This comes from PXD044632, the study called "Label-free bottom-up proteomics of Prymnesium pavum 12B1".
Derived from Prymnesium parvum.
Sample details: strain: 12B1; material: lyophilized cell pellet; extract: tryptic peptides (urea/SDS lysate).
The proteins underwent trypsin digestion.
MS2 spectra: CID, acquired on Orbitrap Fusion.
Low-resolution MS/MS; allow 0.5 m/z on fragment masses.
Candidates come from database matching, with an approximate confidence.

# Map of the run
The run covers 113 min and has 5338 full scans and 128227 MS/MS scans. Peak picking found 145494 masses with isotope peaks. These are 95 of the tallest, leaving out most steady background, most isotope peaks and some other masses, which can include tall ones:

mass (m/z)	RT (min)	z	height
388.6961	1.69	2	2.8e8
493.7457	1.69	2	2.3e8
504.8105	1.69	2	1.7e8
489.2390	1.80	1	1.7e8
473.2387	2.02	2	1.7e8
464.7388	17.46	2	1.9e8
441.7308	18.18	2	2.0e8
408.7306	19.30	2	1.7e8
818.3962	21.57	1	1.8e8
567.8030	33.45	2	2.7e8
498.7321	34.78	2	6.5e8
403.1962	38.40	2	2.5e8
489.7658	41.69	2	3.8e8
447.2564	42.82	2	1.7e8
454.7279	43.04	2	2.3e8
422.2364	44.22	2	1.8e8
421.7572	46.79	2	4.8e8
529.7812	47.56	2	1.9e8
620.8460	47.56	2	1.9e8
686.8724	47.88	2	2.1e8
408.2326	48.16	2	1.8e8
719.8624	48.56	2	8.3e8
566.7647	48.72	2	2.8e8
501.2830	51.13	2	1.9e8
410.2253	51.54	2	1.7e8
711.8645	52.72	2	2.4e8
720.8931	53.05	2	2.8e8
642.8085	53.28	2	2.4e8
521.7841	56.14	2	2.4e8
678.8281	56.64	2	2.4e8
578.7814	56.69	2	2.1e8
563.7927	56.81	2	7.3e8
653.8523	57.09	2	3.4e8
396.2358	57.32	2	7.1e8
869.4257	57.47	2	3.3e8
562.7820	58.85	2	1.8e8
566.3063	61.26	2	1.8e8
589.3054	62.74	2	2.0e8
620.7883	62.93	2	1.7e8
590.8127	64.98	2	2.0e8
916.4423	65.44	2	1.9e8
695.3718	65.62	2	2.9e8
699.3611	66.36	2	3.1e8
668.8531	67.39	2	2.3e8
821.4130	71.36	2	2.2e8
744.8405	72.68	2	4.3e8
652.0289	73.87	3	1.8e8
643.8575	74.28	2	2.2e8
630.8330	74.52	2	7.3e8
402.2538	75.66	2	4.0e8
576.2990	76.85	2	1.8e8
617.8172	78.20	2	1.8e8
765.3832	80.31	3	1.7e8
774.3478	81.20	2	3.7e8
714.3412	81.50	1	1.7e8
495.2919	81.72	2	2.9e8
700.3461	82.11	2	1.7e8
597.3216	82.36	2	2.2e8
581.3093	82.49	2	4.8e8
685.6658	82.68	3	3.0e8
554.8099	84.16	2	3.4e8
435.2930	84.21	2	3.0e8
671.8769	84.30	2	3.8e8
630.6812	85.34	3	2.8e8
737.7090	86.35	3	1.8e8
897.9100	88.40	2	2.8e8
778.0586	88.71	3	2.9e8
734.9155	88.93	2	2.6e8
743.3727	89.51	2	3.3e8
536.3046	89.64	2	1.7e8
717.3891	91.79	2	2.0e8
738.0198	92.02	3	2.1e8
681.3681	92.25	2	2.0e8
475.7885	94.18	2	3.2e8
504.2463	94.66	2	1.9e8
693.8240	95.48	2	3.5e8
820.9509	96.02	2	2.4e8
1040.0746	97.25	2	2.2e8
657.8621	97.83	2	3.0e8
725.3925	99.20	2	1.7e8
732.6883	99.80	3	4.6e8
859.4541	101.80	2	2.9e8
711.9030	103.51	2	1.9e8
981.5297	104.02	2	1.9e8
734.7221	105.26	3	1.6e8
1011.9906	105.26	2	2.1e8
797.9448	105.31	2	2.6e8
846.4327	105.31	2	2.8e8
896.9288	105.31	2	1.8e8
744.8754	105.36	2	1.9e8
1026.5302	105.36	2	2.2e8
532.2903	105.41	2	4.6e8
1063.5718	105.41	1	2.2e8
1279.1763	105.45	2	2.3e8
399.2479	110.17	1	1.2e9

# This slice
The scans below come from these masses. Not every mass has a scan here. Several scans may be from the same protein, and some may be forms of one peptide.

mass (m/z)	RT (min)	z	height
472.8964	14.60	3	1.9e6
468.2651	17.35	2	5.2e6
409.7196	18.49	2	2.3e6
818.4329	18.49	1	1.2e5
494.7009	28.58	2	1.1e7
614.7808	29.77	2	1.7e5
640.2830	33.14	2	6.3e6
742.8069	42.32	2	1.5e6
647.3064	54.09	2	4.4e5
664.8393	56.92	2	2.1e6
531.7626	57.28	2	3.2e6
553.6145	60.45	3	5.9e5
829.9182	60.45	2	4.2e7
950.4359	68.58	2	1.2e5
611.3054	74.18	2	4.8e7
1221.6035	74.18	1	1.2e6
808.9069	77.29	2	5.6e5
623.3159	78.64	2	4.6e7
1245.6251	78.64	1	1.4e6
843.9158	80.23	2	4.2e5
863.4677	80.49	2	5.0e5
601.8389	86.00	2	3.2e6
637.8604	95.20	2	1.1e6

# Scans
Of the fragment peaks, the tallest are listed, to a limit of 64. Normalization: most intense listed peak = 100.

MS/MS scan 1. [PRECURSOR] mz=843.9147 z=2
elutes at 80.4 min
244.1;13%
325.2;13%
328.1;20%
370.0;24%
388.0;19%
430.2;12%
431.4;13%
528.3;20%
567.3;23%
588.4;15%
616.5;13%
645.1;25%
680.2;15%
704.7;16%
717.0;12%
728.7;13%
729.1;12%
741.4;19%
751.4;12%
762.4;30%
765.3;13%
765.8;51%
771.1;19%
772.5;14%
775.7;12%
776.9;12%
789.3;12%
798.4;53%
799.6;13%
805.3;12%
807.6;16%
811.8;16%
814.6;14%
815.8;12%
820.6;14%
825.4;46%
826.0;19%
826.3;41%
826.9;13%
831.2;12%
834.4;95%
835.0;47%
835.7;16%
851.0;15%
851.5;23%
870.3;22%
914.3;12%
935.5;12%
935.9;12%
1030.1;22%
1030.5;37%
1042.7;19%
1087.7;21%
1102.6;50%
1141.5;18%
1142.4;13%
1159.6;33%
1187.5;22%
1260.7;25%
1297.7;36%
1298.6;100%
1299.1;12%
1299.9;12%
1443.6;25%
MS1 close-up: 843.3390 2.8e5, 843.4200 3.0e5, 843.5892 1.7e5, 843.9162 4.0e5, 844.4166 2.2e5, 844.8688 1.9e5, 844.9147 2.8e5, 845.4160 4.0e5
Peak assignments: 244.1 (y2), 328.1 (b3), 528.3 (b5), 567.3 (b6-H2O), 762.4 (y7), 835.0 (parent-H2O(2+)), 1102.6 (y11), 1141.5 (y12-H2O), 1142.4 (y12-H2O iso1), 1159.6 (y12), 1187.5 (b12), 1260.7 (y13), 1297.7 (b13-H2O), 1298.6 (b13-NH3), 1443.6 (b15)
Match: [Formyl]-AVEVTGPDGAYVQGAPK
Confidence in the match: very weak, 35%
Protein: CSD domain-containing protein (AB1Y20_012360, A0AB34IQR9), if the peptide is right

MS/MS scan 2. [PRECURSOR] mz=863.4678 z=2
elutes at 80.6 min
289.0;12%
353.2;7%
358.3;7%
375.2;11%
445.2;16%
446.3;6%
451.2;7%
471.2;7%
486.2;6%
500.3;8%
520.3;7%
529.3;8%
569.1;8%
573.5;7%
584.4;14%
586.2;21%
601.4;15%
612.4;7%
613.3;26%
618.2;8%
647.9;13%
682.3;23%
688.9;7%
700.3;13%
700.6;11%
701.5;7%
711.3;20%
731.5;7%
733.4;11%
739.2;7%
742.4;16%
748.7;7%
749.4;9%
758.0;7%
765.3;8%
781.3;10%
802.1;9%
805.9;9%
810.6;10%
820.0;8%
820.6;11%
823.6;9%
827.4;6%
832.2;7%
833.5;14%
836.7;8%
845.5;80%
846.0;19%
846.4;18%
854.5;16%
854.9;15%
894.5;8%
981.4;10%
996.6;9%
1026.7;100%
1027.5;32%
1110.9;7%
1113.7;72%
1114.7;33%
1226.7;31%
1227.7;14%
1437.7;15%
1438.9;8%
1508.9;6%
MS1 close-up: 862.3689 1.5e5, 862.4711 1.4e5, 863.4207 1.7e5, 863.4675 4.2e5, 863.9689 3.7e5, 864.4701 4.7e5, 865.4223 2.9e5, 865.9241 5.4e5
Peak assignments: 289.0 (y3), 353.2 (b4-H2O), 445.2 (y5), 446.3 (y5 iso1), 500.3 (b5), 613.3 (b6), 682.3 (b7-H2O), 700.3 (b7), 749.4 (y16(2+)), 1026.7 (y11), 1027.5 (y11 iso1), 1113.7 (y12), 1114.7 (y12 iso1), 1226.7 (y13), 1227.7 (y13 iso1), 1437.7 (b15), 1438.9 (b15 iso1), 1508.9 (b16)
Match: EVAAELSPGQSLVGVAAK
Confidence in the match: strong, 90%
Protein: Glycoside hydrolase family 5 domain-containing protein (AB1Y20_022586, A0AB34JGR6)

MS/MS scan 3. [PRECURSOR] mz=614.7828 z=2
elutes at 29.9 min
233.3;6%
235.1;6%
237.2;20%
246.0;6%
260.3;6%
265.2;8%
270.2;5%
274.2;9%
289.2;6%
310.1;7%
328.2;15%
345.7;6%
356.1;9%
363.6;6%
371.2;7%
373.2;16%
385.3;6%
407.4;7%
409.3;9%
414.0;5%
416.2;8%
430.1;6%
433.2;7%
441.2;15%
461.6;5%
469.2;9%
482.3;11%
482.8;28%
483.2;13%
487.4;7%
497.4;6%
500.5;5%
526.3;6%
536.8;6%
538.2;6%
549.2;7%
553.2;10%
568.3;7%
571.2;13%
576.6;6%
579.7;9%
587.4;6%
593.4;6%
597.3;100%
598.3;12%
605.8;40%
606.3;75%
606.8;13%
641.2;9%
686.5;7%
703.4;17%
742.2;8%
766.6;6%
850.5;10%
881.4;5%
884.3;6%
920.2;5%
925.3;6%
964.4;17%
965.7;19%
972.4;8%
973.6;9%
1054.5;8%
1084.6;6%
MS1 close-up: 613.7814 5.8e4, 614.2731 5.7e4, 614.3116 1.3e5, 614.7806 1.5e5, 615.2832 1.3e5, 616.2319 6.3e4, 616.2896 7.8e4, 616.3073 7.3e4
Peak assignments: 237.2 (a2), 265.2 (b2), 274.2 (y2), 328.2 (y3-NH3), 416.2 (y4), 482.8 (y9(2+)), 487.4 (y5), 526.3 (b4), 605.8 (parent-H2O(2+)), 641.2 (b5), 703.4 (y7), 742.2 (b6), 850.5 (y8), 884.3 (b8), 964.4 (y9), 1054.5 (b10)
Match: TYNM[Oxidation]DTAAAVR
Confidence in the match: very strong, 99%
Protein: Inositol oxygenase (AB1Y20_004057, A0AB34J9G8)

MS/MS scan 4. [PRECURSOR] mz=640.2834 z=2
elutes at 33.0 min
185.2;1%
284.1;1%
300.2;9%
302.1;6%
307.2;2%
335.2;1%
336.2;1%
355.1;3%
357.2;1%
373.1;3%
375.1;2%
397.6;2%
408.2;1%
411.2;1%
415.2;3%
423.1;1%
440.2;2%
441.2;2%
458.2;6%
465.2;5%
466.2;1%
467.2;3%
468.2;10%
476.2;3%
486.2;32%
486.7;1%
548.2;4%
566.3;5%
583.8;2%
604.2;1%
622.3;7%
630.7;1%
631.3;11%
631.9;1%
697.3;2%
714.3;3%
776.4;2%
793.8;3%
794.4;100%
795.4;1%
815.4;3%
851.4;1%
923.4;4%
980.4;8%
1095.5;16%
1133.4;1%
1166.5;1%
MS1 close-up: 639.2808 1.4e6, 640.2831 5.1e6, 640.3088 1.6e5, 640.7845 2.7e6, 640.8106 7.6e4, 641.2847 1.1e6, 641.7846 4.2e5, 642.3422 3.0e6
Peak assignments: 300.2 (b3), 397.6 (y7(2+)), 408.2 (y3), 458.2 (a5), 465.2 (y4), 466.2 (y4 iso1), 468.2 (b5-H2O), 486.2 (b5), 566.3 (y5), 631.3 (parent-H2O(2+)), 714.3 (b7), 794.4 (y7), 795.4 (y7 iso1), 815.4 (b8), 923.4 (y8), 980.4 (y9), 1095.5 (y10)
Match: LADGEPMTGTC[Carbamidomethyl]K
Confidence in the match: very strong, 99%
Protein: CSD domain-containing protein (AB1Y20_012360, A0AB34IQR9)

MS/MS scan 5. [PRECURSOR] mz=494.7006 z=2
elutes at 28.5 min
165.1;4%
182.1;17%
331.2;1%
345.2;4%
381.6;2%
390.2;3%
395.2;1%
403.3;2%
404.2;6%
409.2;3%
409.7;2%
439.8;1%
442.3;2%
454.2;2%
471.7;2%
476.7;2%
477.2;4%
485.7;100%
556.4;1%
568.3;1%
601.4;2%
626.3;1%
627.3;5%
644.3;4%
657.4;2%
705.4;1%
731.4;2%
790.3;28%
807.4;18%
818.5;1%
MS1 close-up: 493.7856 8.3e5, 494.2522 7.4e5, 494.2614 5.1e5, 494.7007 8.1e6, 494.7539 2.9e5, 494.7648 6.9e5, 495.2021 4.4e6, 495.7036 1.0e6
Peak assignments: 165.1 (y1-NH3), 182.1 (y1), 345.2 (y2), 404.2 (b6(2+)), 442.3 (y3-H2O), 485.7 (parent-H2O(2+)), 627.3 (b5-NH3), 644.3 (b5), 790.3 (b6-NH3), 807.4 (b6)
Match: QERDDYY
Confidence in the match: moderate, 70%
Protein: CSD domain-containing protein (AB1Y20_012360, A0AB34IQR9), if the peptide is right

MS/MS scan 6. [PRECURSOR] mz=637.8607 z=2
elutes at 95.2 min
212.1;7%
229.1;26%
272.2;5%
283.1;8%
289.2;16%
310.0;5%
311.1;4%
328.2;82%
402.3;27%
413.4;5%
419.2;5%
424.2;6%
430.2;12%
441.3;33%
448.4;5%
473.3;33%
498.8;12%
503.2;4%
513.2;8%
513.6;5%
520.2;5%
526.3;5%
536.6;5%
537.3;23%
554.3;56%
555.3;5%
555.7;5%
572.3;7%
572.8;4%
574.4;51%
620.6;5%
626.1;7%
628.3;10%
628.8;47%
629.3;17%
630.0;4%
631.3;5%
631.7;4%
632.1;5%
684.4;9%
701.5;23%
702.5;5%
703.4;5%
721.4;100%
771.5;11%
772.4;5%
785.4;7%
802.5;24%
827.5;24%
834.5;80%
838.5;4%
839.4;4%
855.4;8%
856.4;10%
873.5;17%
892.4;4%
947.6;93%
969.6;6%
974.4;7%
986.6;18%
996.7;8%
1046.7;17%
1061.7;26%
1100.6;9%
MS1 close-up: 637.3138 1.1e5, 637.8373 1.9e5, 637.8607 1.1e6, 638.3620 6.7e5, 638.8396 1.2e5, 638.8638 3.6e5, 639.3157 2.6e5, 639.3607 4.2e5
Peak assignments: 212.1 (b2-NH3), 229.1 (b2), 272.2 (y2-NH3), 289.2 (y2), 328.2 (b3), 402.3 (y3), 413.4 (a4), 424.2 (b4-NH3), 441.3 (b4), 473.3 (y4), 537.3 (b5-NH3), 554.3 (b5), 555.3 (b5 iso1), 574.4 (y5), 628.8 (parent-H2O(2+)), 684.4 (b6-NH3), 701.5 (b6), 702.5 (b6 iso1), 721.4 (y6), 785.4 (b7-NH3), 802.5 (b7), 834.5 (y7), 855.4 (b8-H2O), 873.5 (b8), 947.6 (y8), 969.6 (b9-NH3), 986.6 (b9), 1046.7 (y9), 1100.6 (b10)
Match: NNVLLFTALNR
Confidence in the match: very strong, 99%
Protein: Inositol oxygenase (AB1Y20_004057, A0AB34J9G8)

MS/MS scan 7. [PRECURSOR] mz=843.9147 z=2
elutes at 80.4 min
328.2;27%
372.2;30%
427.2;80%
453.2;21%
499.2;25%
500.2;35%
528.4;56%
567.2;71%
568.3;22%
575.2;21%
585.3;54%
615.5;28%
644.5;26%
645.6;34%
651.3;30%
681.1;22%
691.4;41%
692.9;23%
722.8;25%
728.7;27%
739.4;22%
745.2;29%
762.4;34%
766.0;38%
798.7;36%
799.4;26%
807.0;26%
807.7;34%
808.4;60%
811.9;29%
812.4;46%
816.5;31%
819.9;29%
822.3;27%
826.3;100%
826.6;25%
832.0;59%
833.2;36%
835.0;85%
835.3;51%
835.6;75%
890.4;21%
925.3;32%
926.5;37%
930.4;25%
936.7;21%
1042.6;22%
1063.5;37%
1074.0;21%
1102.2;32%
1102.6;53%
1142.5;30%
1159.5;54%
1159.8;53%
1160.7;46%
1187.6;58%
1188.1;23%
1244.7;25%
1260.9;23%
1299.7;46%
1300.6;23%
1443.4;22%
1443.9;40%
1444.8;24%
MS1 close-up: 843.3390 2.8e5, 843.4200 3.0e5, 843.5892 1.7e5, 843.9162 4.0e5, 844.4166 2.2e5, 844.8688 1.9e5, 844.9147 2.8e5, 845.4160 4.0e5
Peak assignments: 328.2 (b3), 372.2 (y4), 427.2 (b4), 500.2 (y5), 528.4 (b5), 567.2 (b6-H2O), 568.3 (b6-H2O iso1), 585.3 (b6), 762.4 (y7), 835.0 (parent-H2O(2+)), 890.4 (y9), 925.3 (b10), 1102.6 (y11), 1159.5 (y12), 1187.6 (b12)
Match: [Formyl]-AVEVTGPDGAYVQGAPK
Confidence in the match: strong, 85%
Protein: CSD domain-containing protein (AB1Y20_012360, A0AB34IQR9)

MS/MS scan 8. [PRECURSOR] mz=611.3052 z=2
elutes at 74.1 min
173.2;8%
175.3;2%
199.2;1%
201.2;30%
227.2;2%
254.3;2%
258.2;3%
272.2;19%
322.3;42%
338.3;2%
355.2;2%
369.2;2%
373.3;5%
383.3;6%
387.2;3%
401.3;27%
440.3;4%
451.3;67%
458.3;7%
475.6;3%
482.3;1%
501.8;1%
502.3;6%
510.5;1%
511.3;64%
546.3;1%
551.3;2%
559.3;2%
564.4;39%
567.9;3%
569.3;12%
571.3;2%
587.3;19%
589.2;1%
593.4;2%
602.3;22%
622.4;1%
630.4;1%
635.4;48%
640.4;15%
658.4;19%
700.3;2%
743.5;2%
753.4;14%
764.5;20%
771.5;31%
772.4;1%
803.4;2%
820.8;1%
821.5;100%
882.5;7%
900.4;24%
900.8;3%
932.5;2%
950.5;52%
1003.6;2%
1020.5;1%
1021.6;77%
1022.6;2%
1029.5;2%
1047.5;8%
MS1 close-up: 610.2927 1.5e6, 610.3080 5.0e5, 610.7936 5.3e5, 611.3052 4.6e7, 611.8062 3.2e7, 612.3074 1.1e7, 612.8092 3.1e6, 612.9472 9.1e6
Peak assignments: 173.2 (a2), 175.3 (y1), 201.2 (b2), 272.2 (b3), 322.3 (y2), 373.3 (a4), 383.3 (b4-H2O), 401.3 (b4), 440.3 (b5-H2O), 451.3 (y3), 458.3 (b5), 502.3 (y9-H2O(2+)), 511.3 (y9(2+)), 564.4 (y4), 567.9 (y10(2+)), 569.3 (b6-H2O), 587.3 (b6), 602.3 (parent-H2O(2+)), 635.4 (y5), 640.4 (b7-H2O), 658.4 (b7), 743.5 (a8), 753.4 (b8-H2O), 764.5 (y6), 771.5 (b8), 772.4 (b8 iso1), 821.5 (y7), 882.5 (b9-H2O), 900.4 (b9), 950.5 (y8), 1021.6 (y9), 1022.6 (y9 iso1), 1047.5 (b10)
Match: SLAEGEALEFR
Confidence in the match: very strong, 99%
Protein: CSD domain-containing protein (AB1Y20_012360, A0AB34IQR9)

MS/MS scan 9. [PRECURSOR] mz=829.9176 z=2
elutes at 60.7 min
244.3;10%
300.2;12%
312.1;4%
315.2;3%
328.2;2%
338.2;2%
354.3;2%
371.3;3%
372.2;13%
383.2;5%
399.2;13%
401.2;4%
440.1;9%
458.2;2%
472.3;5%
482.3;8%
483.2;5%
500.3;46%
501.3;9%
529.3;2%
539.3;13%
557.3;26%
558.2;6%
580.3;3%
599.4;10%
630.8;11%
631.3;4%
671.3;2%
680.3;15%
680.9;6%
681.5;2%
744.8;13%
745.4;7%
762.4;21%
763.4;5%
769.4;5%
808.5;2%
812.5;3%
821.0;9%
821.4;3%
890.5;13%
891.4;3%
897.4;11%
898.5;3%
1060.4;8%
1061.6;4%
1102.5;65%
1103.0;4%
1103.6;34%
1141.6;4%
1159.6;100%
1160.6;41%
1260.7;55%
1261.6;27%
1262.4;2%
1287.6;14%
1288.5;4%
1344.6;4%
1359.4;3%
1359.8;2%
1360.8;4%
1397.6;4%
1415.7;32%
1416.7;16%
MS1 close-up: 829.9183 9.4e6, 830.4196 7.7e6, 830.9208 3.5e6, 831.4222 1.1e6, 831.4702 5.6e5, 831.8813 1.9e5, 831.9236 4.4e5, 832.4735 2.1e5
Against scan 7, the neutral mass is about 27.99 Da lighter. Recurring here: scan 7's y4, y7, y9, y11 and y12. Shifted by that mass: scan 7's b3 to 300.2, b4 to 399.2, b6 to 557.3, b10 to 897.4.
Peak assignments: 244.3 (y2), 300.2 (b3), 315.2 (y3), 371.3 (a4), 372.2 (y4), 399.2 (b4), 472.3 (a5), 482.3 (b5-H2O or y5-H2O), 500.3 (y5 or b5), 529.3 (a6), 539.3 (b6-H2O), 557.3 (b6), 558.2 (b6 iso1), 580.3 (y12(2+)), 599.4 (y6), 630.8 (y13(2+)), 680.3 (y14(2+)), 744.8 (y15(2+)), 745.4 (y7-NH3), 762.4 (y7), 763.4 (y7 iso1), 769.4 (b8), 808.5 (b9-H2O), 821.0 (parent-H2O(2+)), 890.5 (y9), 891.4 (y9 iso1), 897.4 (b10), 898.5 (b10 iso1), 1060.4 (b11), 1061.6 (b11 iso1), 1102.5 (y11), 1159.6 (y12), 1160.6 (y12 iso1), 1260.7 (y13), 1261.6 (y13 iso1), 1287.6 (b13), 1288.5 (b13 iso1), 1344.6 (b14), 1359.8 (y14), 1397.6 (b15-H2O), 1415.7 (b15), 1416.7 (b15 iso1)
Match: AVEVTGPDGAYVQGAPK
Confidence in the match: very strong, 99%
Protein: CSD domain-containing protein (AB1Y20_012360, A0AB34IQR9)

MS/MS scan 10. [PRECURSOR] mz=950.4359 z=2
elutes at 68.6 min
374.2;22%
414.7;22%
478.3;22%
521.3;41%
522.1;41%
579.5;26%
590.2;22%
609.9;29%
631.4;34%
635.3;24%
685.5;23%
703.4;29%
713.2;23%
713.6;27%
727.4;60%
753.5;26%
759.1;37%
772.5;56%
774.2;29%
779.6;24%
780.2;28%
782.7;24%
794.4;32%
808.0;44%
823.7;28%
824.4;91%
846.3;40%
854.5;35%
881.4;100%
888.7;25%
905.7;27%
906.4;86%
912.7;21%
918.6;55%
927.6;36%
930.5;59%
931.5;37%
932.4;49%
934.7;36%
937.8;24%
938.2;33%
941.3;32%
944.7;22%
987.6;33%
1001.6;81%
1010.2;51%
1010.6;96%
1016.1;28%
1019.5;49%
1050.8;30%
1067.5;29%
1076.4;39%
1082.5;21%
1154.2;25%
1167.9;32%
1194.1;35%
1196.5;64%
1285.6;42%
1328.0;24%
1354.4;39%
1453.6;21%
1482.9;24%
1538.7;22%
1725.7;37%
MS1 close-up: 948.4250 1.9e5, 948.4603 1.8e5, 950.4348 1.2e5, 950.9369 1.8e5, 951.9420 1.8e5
Peak assignments: 727.4 (y6), 824.4 (y7), 881.4 (y8), 941.3 (parent-H2O(2+)), 1010.6 (y9), 1019.5 (b10), 1076.4 (b11), 1196.5 (y11), 1725.7 (b17)
Match: GETVVSMSVEGPPPQDDR
Confidence in the match: strong, 90%
Protein: Small nuclear ribonucleoprotein-associated protein (AB1Y20_003602, A0AB34J7A5)

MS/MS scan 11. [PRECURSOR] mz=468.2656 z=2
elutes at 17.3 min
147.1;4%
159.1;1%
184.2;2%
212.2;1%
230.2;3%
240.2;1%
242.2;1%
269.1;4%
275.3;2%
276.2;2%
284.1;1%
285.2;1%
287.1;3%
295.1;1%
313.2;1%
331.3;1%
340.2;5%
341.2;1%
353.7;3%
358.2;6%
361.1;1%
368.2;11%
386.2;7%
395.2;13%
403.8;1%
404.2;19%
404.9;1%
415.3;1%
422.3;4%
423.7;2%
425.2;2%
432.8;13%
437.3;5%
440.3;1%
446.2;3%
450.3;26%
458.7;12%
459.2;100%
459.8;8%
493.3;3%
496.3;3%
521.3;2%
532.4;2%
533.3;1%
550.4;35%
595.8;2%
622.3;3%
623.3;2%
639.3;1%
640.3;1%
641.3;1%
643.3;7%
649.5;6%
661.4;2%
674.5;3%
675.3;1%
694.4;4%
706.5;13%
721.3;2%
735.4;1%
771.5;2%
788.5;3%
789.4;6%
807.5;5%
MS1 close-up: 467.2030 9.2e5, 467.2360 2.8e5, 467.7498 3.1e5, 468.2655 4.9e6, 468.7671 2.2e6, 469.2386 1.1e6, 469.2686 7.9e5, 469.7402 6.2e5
Peak assignments: 147.1 (y1), 230.2 (b3), 269.1 (b4-H2O), 275.3 (y2), 287.1 (b4), 353.7 (y7(2+)), 358.2 (a5), 368.2 (b5-H2O), 386.2 (b5), 395.2 (b9(2+) or y8-H2O(2+)), 404.2 (y3-H2O or y8(2+)), 422.3 (y3), 425.2 (b6-H2O), 432.8 (y9(2+)), 459.2 (parent-H2O(2+)), 493.3 (y4), 496.3 (b7-H2O), 550.4 (y5), 643.3 (b8-H2O), 649.5 (y6), 706.5 (y7), 771.5 (b9-H2O), 789.4 (b9), 807.5 (y8)
Match: AGTGVGAFKK
Confidence in the match: very strong, 99%
Protein: 40S ribosomal protein S19 (AB1Y20_003550, A0AB34J5K7)

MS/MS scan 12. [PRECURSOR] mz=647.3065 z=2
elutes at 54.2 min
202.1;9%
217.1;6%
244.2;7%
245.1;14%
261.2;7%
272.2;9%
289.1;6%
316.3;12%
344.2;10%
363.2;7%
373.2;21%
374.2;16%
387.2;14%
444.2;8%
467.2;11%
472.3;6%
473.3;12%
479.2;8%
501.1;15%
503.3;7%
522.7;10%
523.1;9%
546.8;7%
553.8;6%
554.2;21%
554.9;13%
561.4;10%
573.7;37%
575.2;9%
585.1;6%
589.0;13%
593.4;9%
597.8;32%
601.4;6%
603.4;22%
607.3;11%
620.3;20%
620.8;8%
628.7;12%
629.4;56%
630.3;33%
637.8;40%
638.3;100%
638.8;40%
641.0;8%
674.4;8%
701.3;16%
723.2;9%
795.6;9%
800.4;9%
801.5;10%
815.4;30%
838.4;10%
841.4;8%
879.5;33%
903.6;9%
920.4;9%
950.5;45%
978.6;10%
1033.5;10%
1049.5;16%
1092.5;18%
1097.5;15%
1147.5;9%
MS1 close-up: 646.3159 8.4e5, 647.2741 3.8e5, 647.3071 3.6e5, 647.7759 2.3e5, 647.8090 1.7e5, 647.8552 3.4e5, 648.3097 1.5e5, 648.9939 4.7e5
Peak assignments: 217.1 (a2), 244.2 (y2-NH3), 245.1 (b2), 261.2 (y2), 316.3 (a3), 344.2 (b3), 373.2 (y3-NH3), 387.2 (a4), 573.7 (y10(2+)), 575.2 (b5), 620.3 (y5), 638.3 (parent-H2O(2+)), 674.4 (b6), 701.3 (y6-H2O), 879.5 (y7), 950.5 (y8), 1033.5 (b9), 1049.5 (y9), 1147.5 (b10)
Match: FPVAC[Carbamidomethyl]VTEENK
Confidence in the match: very strong, 99%
Protein: Calmodulin (AB1Y20_020913, A0AB34JHB1)

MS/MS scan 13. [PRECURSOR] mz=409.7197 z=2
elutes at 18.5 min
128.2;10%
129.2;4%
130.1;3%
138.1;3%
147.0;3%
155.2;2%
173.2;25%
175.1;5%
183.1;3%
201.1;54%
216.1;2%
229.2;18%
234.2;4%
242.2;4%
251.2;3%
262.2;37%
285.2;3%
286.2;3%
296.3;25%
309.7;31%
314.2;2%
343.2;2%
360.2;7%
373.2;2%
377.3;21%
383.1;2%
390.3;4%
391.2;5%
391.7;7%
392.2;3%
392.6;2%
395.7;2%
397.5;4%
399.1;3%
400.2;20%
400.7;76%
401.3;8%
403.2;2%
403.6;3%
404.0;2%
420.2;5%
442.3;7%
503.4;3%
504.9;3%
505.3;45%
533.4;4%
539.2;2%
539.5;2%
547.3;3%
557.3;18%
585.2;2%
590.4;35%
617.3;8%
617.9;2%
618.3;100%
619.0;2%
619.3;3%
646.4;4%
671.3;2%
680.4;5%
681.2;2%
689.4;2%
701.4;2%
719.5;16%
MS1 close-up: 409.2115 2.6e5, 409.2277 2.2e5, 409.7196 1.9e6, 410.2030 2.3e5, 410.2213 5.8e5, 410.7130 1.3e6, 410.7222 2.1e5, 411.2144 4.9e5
Peak assignments: 173.2 (a2), 175.1 (y1), 183.1 (b2-H2O), 201.1 (b2), 262.2 (y2), 296.3 (b3-H2O), 309.7 (y5(2+)), 314.2 (b3), 377.3 (y3), 400.7 (parent-H2O(2+)), 442.3 (b4), 505.3 (y4), 557.3 (b5), 618.3 (y5), 701.4 (y6-H2O), 719.5 (y6)
Match: VTIQDSR
Confidence in the match: very strong, 98%
Protein: Small nuclear ribonucleoprotein-associated protein (AB1Y20_003602, A0AB34J7A5)

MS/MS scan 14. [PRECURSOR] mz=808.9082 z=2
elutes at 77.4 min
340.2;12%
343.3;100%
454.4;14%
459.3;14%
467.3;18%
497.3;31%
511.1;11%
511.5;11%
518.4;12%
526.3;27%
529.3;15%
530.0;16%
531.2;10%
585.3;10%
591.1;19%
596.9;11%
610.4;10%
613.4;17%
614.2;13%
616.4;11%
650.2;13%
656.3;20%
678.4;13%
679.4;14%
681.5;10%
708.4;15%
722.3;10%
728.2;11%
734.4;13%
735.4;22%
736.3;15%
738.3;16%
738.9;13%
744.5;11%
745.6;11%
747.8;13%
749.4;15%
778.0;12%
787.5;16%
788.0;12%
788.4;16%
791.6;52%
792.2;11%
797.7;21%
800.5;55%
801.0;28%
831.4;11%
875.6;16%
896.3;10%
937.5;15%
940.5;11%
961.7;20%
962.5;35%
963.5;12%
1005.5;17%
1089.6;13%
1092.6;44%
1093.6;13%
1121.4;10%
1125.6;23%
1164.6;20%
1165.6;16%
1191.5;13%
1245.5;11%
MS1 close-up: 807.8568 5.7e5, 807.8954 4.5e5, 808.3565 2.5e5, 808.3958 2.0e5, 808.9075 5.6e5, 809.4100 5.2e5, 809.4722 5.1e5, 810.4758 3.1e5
Peak assignments: -
Match: none found

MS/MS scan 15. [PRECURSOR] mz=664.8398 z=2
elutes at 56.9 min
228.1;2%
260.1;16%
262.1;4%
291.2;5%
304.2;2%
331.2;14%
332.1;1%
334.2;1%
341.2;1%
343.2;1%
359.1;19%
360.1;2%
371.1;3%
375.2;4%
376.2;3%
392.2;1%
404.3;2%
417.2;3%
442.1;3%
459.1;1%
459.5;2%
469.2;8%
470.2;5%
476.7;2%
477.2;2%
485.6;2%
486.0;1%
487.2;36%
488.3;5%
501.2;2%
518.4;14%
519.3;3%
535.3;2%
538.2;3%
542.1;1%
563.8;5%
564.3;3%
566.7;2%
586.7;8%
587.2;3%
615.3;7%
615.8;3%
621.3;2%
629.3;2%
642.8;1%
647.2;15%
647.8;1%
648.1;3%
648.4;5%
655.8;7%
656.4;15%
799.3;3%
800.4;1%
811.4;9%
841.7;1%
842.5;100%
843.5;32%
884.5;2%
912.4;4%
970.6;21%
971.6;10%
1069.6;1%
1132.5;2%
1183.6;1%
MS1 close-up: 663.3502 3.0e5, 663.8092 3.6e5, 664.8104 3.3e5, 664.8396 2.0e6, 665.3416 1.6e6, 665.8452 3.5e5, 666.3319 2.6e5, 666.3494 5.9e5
Peak assignments: 260.1 (b3), 304.2 (y2), 331.2 (a4), 359.1 (b4), 360.1 (b4 iso1), 417.2 (y3), 469.2 (b5-H2O), 487.2 (b5), 488.3 (b5 iso1), 501.2 (y4-NH3), 518.4 (y4), 519.3 (y4 iso1), 655.8 (parent-H2O(2+)), 811.4 (b8), 842.5 (y7), 843.5 (y7 iso1), 884.5 (a9), 912.4 (b9), 970.6 (y8), 971.6 (y8 iso1)
Match: SGDVQPNITLER
Confidence in the match: very strong, 99%
Protein: Inositol oxygenase (AB1Y20_004057, A0AB34J9G8)

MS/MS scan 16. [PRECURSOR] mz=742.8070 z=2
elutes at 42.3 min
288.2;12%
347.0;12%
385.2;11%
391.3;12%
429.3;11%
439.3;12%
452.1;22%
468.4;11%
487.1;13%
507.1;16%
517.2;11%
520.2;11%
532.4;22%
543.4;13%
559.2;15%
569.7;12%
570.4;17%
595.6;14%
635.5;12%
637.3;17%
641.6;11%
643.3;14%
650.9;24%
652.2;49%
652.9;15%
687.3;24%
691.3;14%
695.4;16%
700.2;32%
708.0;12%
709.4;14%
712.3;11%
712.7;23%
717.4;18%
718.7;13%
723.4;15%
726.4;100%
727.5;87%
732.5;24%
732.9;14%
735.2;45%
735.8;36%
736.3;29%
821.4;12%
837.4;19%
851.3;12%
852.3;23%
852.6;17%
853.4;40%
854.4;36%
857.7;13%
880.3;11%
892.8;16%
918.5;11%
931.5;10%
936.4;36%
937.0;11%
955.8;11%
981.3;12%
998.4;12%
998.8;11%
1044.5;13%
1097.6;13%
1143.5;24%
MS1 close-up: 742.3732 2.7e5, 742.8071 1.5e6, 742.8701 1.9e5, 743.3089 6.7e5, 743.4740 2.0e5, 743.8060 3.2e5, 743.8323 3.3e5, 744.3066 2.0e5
Peak assignments: -
Match: unidentified

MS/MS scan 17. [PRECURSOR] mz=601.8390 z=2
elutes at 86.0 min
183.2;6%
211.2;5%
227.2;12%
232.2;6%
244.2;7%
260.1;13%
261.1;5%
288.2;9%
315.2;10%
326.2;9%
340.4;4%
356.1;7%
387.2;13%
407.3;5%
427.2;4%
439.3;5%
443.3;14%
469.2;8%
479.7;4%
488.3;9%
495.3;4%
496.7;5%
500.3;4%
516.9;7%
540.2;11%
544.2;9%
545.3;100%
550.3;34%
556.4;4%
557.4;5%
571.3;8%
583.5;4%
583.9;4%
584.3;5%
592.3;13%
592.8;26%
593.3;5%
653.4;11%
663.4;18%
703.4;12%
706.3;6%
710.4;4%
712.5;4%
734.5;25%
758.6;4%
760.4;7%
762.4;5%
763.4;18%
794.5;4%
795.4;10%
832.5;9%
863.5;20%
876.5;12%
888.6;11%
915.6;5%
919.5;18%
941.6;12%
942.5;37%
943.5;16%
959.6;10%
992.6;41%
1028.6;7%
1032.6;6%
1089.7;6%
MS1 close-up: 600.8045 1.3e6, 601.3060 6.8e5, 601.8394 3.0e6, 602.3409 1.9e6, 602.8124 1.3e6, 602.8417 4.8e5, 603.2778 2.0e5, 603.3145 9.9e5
Peak assignments: 183.2 (a2), 211.2 (b2), 288.2 (y2), 387.2 (y3), 469.2 (b4), 540.2 (b5), 545.3 (y9(2+)), 550.3 (y4), 592.8 (parent-H2O(2+)), 653.4 (b6), 663.4 (y5), 734.5 (y6), 863.5 (y7), 915.6 (b8), 992.6 (y8), 1028.6 (b9), 1089.7 (y9)
Match: LPEEALYVIR
Confidence in the match: very strong, 99%
Protein: Inositol oxygenase (AB1Y20_004057, A0AB34J9G8)

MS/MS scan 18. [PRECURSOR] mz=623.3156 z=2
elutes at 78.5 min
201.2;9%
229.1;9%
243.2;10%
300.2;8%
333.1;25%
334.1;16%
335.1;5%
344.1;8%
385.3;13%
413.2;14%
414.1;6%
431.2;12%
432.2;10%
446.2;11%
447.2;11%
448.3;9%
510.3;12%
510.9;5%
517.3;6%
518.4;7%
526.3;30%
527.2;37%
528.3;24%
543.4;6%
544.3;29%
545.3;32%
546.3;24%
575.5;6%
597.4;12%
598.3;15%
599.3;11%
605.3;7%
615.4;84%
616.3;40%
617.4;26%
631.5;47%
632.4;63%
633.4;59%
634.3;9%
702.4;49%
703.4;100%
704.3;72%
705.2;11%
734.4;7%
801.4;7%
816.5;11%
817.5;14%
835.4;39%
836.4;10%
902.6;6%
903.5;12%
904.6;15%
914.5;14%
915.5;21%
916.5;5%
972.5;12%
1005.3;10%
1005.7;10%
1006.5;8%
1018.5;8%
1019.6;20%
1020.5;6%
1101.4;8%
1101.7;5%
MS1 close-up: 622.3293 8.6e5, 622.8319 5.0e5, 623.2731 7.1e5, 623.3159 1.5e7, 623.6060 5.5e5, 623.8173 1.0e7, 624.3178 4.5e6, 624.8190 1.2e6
Peak assignments: 201.2 (a2), 229.1 (b2), 333.1 (y3), 344.1 (b3), 413.2 (b4-H2O), 431.2 (b4), 446.2 (y4), 526.3 (b5-H2O), 544.3 (b5), 597.4 (b6-H2O), 615.4 (b6), 616.3 (b6 iso1), 631.5 (y6), 702.4 (y7), 902.6 (y9)
Match: DLDSIAGQIGEK
Confidence in the match: very strong, 99%
Protein: 40S ribosomal protein S19 (AB1Y20_003550, A0AB34J5K7)

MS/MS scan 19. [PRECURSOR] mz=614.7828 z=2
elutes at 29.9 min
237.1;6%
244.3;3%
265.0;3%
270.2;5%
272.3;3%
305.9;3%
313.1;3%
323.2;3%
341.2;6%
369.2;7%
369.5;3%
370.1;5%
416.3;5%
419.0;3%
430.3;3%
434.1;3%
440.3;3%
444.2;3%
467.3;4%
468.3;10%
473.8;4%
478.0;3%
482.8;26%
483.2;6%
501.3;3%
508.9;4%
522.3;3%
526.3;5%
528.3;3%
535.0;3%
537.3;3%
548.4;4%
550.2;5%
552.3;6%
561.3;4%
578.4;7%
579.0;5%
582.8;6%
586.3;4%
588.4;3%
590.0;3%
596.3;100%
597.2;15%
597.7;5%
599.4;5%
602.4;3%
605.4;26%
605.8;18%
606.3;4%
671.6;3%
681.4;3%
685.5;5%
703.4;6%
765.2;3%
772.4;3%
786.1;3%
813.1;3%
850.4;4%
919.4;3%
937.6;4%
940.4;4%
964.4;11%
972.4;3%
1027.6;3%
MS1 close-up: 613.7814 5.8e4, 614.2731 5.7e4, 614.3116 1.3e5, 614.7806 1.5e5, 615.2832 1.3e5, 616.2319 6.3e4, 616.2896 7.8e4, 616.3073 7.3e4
Same precursor as scan 3 and at about the same time. The peaks in common include scan 3's b2, b4, y4, y7, y8, y9 and y9(2+).
Peak assignments: 237.1 (a2), 265.0 (b2), 416.3 (y4), 482.8 (y9(2+)), 526.3 (b4), 588.4 (y6), 605.4 (parent-H2O(2+)), 703.4 (y7), 850.4 (y8), 964.4 (y9)
Match: TYNM[Oxidation]DTAAAVR
Confidence in the match: very strong, 98%
Protein: Inositol oxygenase (AB1Y20_004057, A0AB34J9G8)

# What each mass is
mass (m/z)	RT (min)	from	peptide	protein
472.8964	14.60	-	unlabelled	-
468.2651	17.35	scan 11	AGTGVGAFKK	40S ribosomal protein S19 (A0AB34J5K7)
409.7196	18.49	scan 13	VTIQDSR	Small nuclear ribonucleoprotein-associated protein (A0AB34J7A5)
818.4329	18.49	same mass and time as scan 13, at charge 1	VTIQDSR	Small nuclear ribonucleoprotein-associated protein (A0AB34J7A5)
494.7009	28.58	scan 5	QERDDYY (uncertain)	CSD domain-containing protein (A0AB34IQR9), if the peptide is right
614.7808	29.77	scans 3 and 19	TYNM[Oxidation]DTAAAVR	Inositol oxygenase (A0AB34J9G8)
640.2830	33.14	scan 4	LADGEPMTGTC[Carbamidomethyl]K	CSD domain-containing protein (A0AB34IQR9)
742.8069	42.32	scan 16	unlabelled	-
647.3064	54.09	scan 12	FPVAC[Carbamidomethyl]VTEENK	Calmodulin (A0AB34JHB1)
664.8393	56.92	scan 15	SGDVQPNITLER	Inositol oxygenase (A0AB34J9G8)
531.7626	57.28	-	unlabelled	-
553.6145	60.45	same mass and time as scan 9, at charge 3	AVEVTGPDGAYVQGAPK	CSD domain-containing protein (A0AB34IQR9)
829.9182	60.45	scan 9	AVEVTGPDGAYVQGAPK	CSD domain-containing protein (A0AB34IQR9)
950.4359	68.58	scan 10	GETVVSMSVEGPPPQDDR	Small nuclear ribonucleoprotein-associated protein (A0AB34J7A5)
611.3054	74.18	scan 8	SLAEGEALEFR	CSD domain-containing protein (A0AB34IQR9)
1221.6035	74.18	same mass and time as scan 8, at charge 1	SLAEGEALEFR	CSD domain-containing protein (A0AB34IQR9)
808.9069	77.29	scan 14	unlabelled	-
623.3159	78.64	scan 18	DLDSIAGQIGEK	40S ribosomal protein S19 (A0AB34J5K7)
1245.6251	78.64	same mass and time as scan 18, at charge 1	DLDSIAGQIGEK	40S ribosomal protein S19 (A0AB34J5K7)
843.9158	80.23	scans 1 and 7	[Formyl]-AVEVTGPDGAYVQGAPK	CSD domain-containing protein (A0AB34IQR9)
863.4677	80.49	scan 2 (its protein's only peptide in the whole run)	EVAAELSPGQSLVGVAAK	Glycoside hydrolase family 5 domain-containing protein (A0AB34JGR6) (rests on one peptide)
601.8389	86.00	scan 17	LPEEALYVIR	Inositol oxygenase (A0AB34J9G8)
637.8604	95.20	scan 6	NNVLLFTALNR	Inositol oxygenase (A0AB34J9G8)

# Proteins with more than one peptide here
- Scans 3, 6, 15, 17 and 19: 4 peptides of Inositol oxygenase (AB1Y20_004057, A0AB34J9G8). These scans cover residues 116-126, 284-295, 341-351 and 525-534 of its 604 residues.
- Scans 4, 7, 8 and 9: 3 peptides of CSD domain-containing protein (AB1Y20_012360, A0AB34IQR9). These scans cover residues 84-95, 129-139 and 151-167 of its 174 residues. Scans 1 and 5 may belong here too.
- Scans 10 and 13: 2 peptides of Small nuclear ribonucleoprotein-associated protein (AB1Y20_003602, A0AB34J7A5). These scans cover residues 25-31 and 79-96 of its 246 residues.
- Scans 11 and 18: 2 peptides of 40S ribosomal protein S19 (AB1Y20_003550, A0AB34J5K7). These scans cover residues 72-81 and 135-146 of its 146 residues.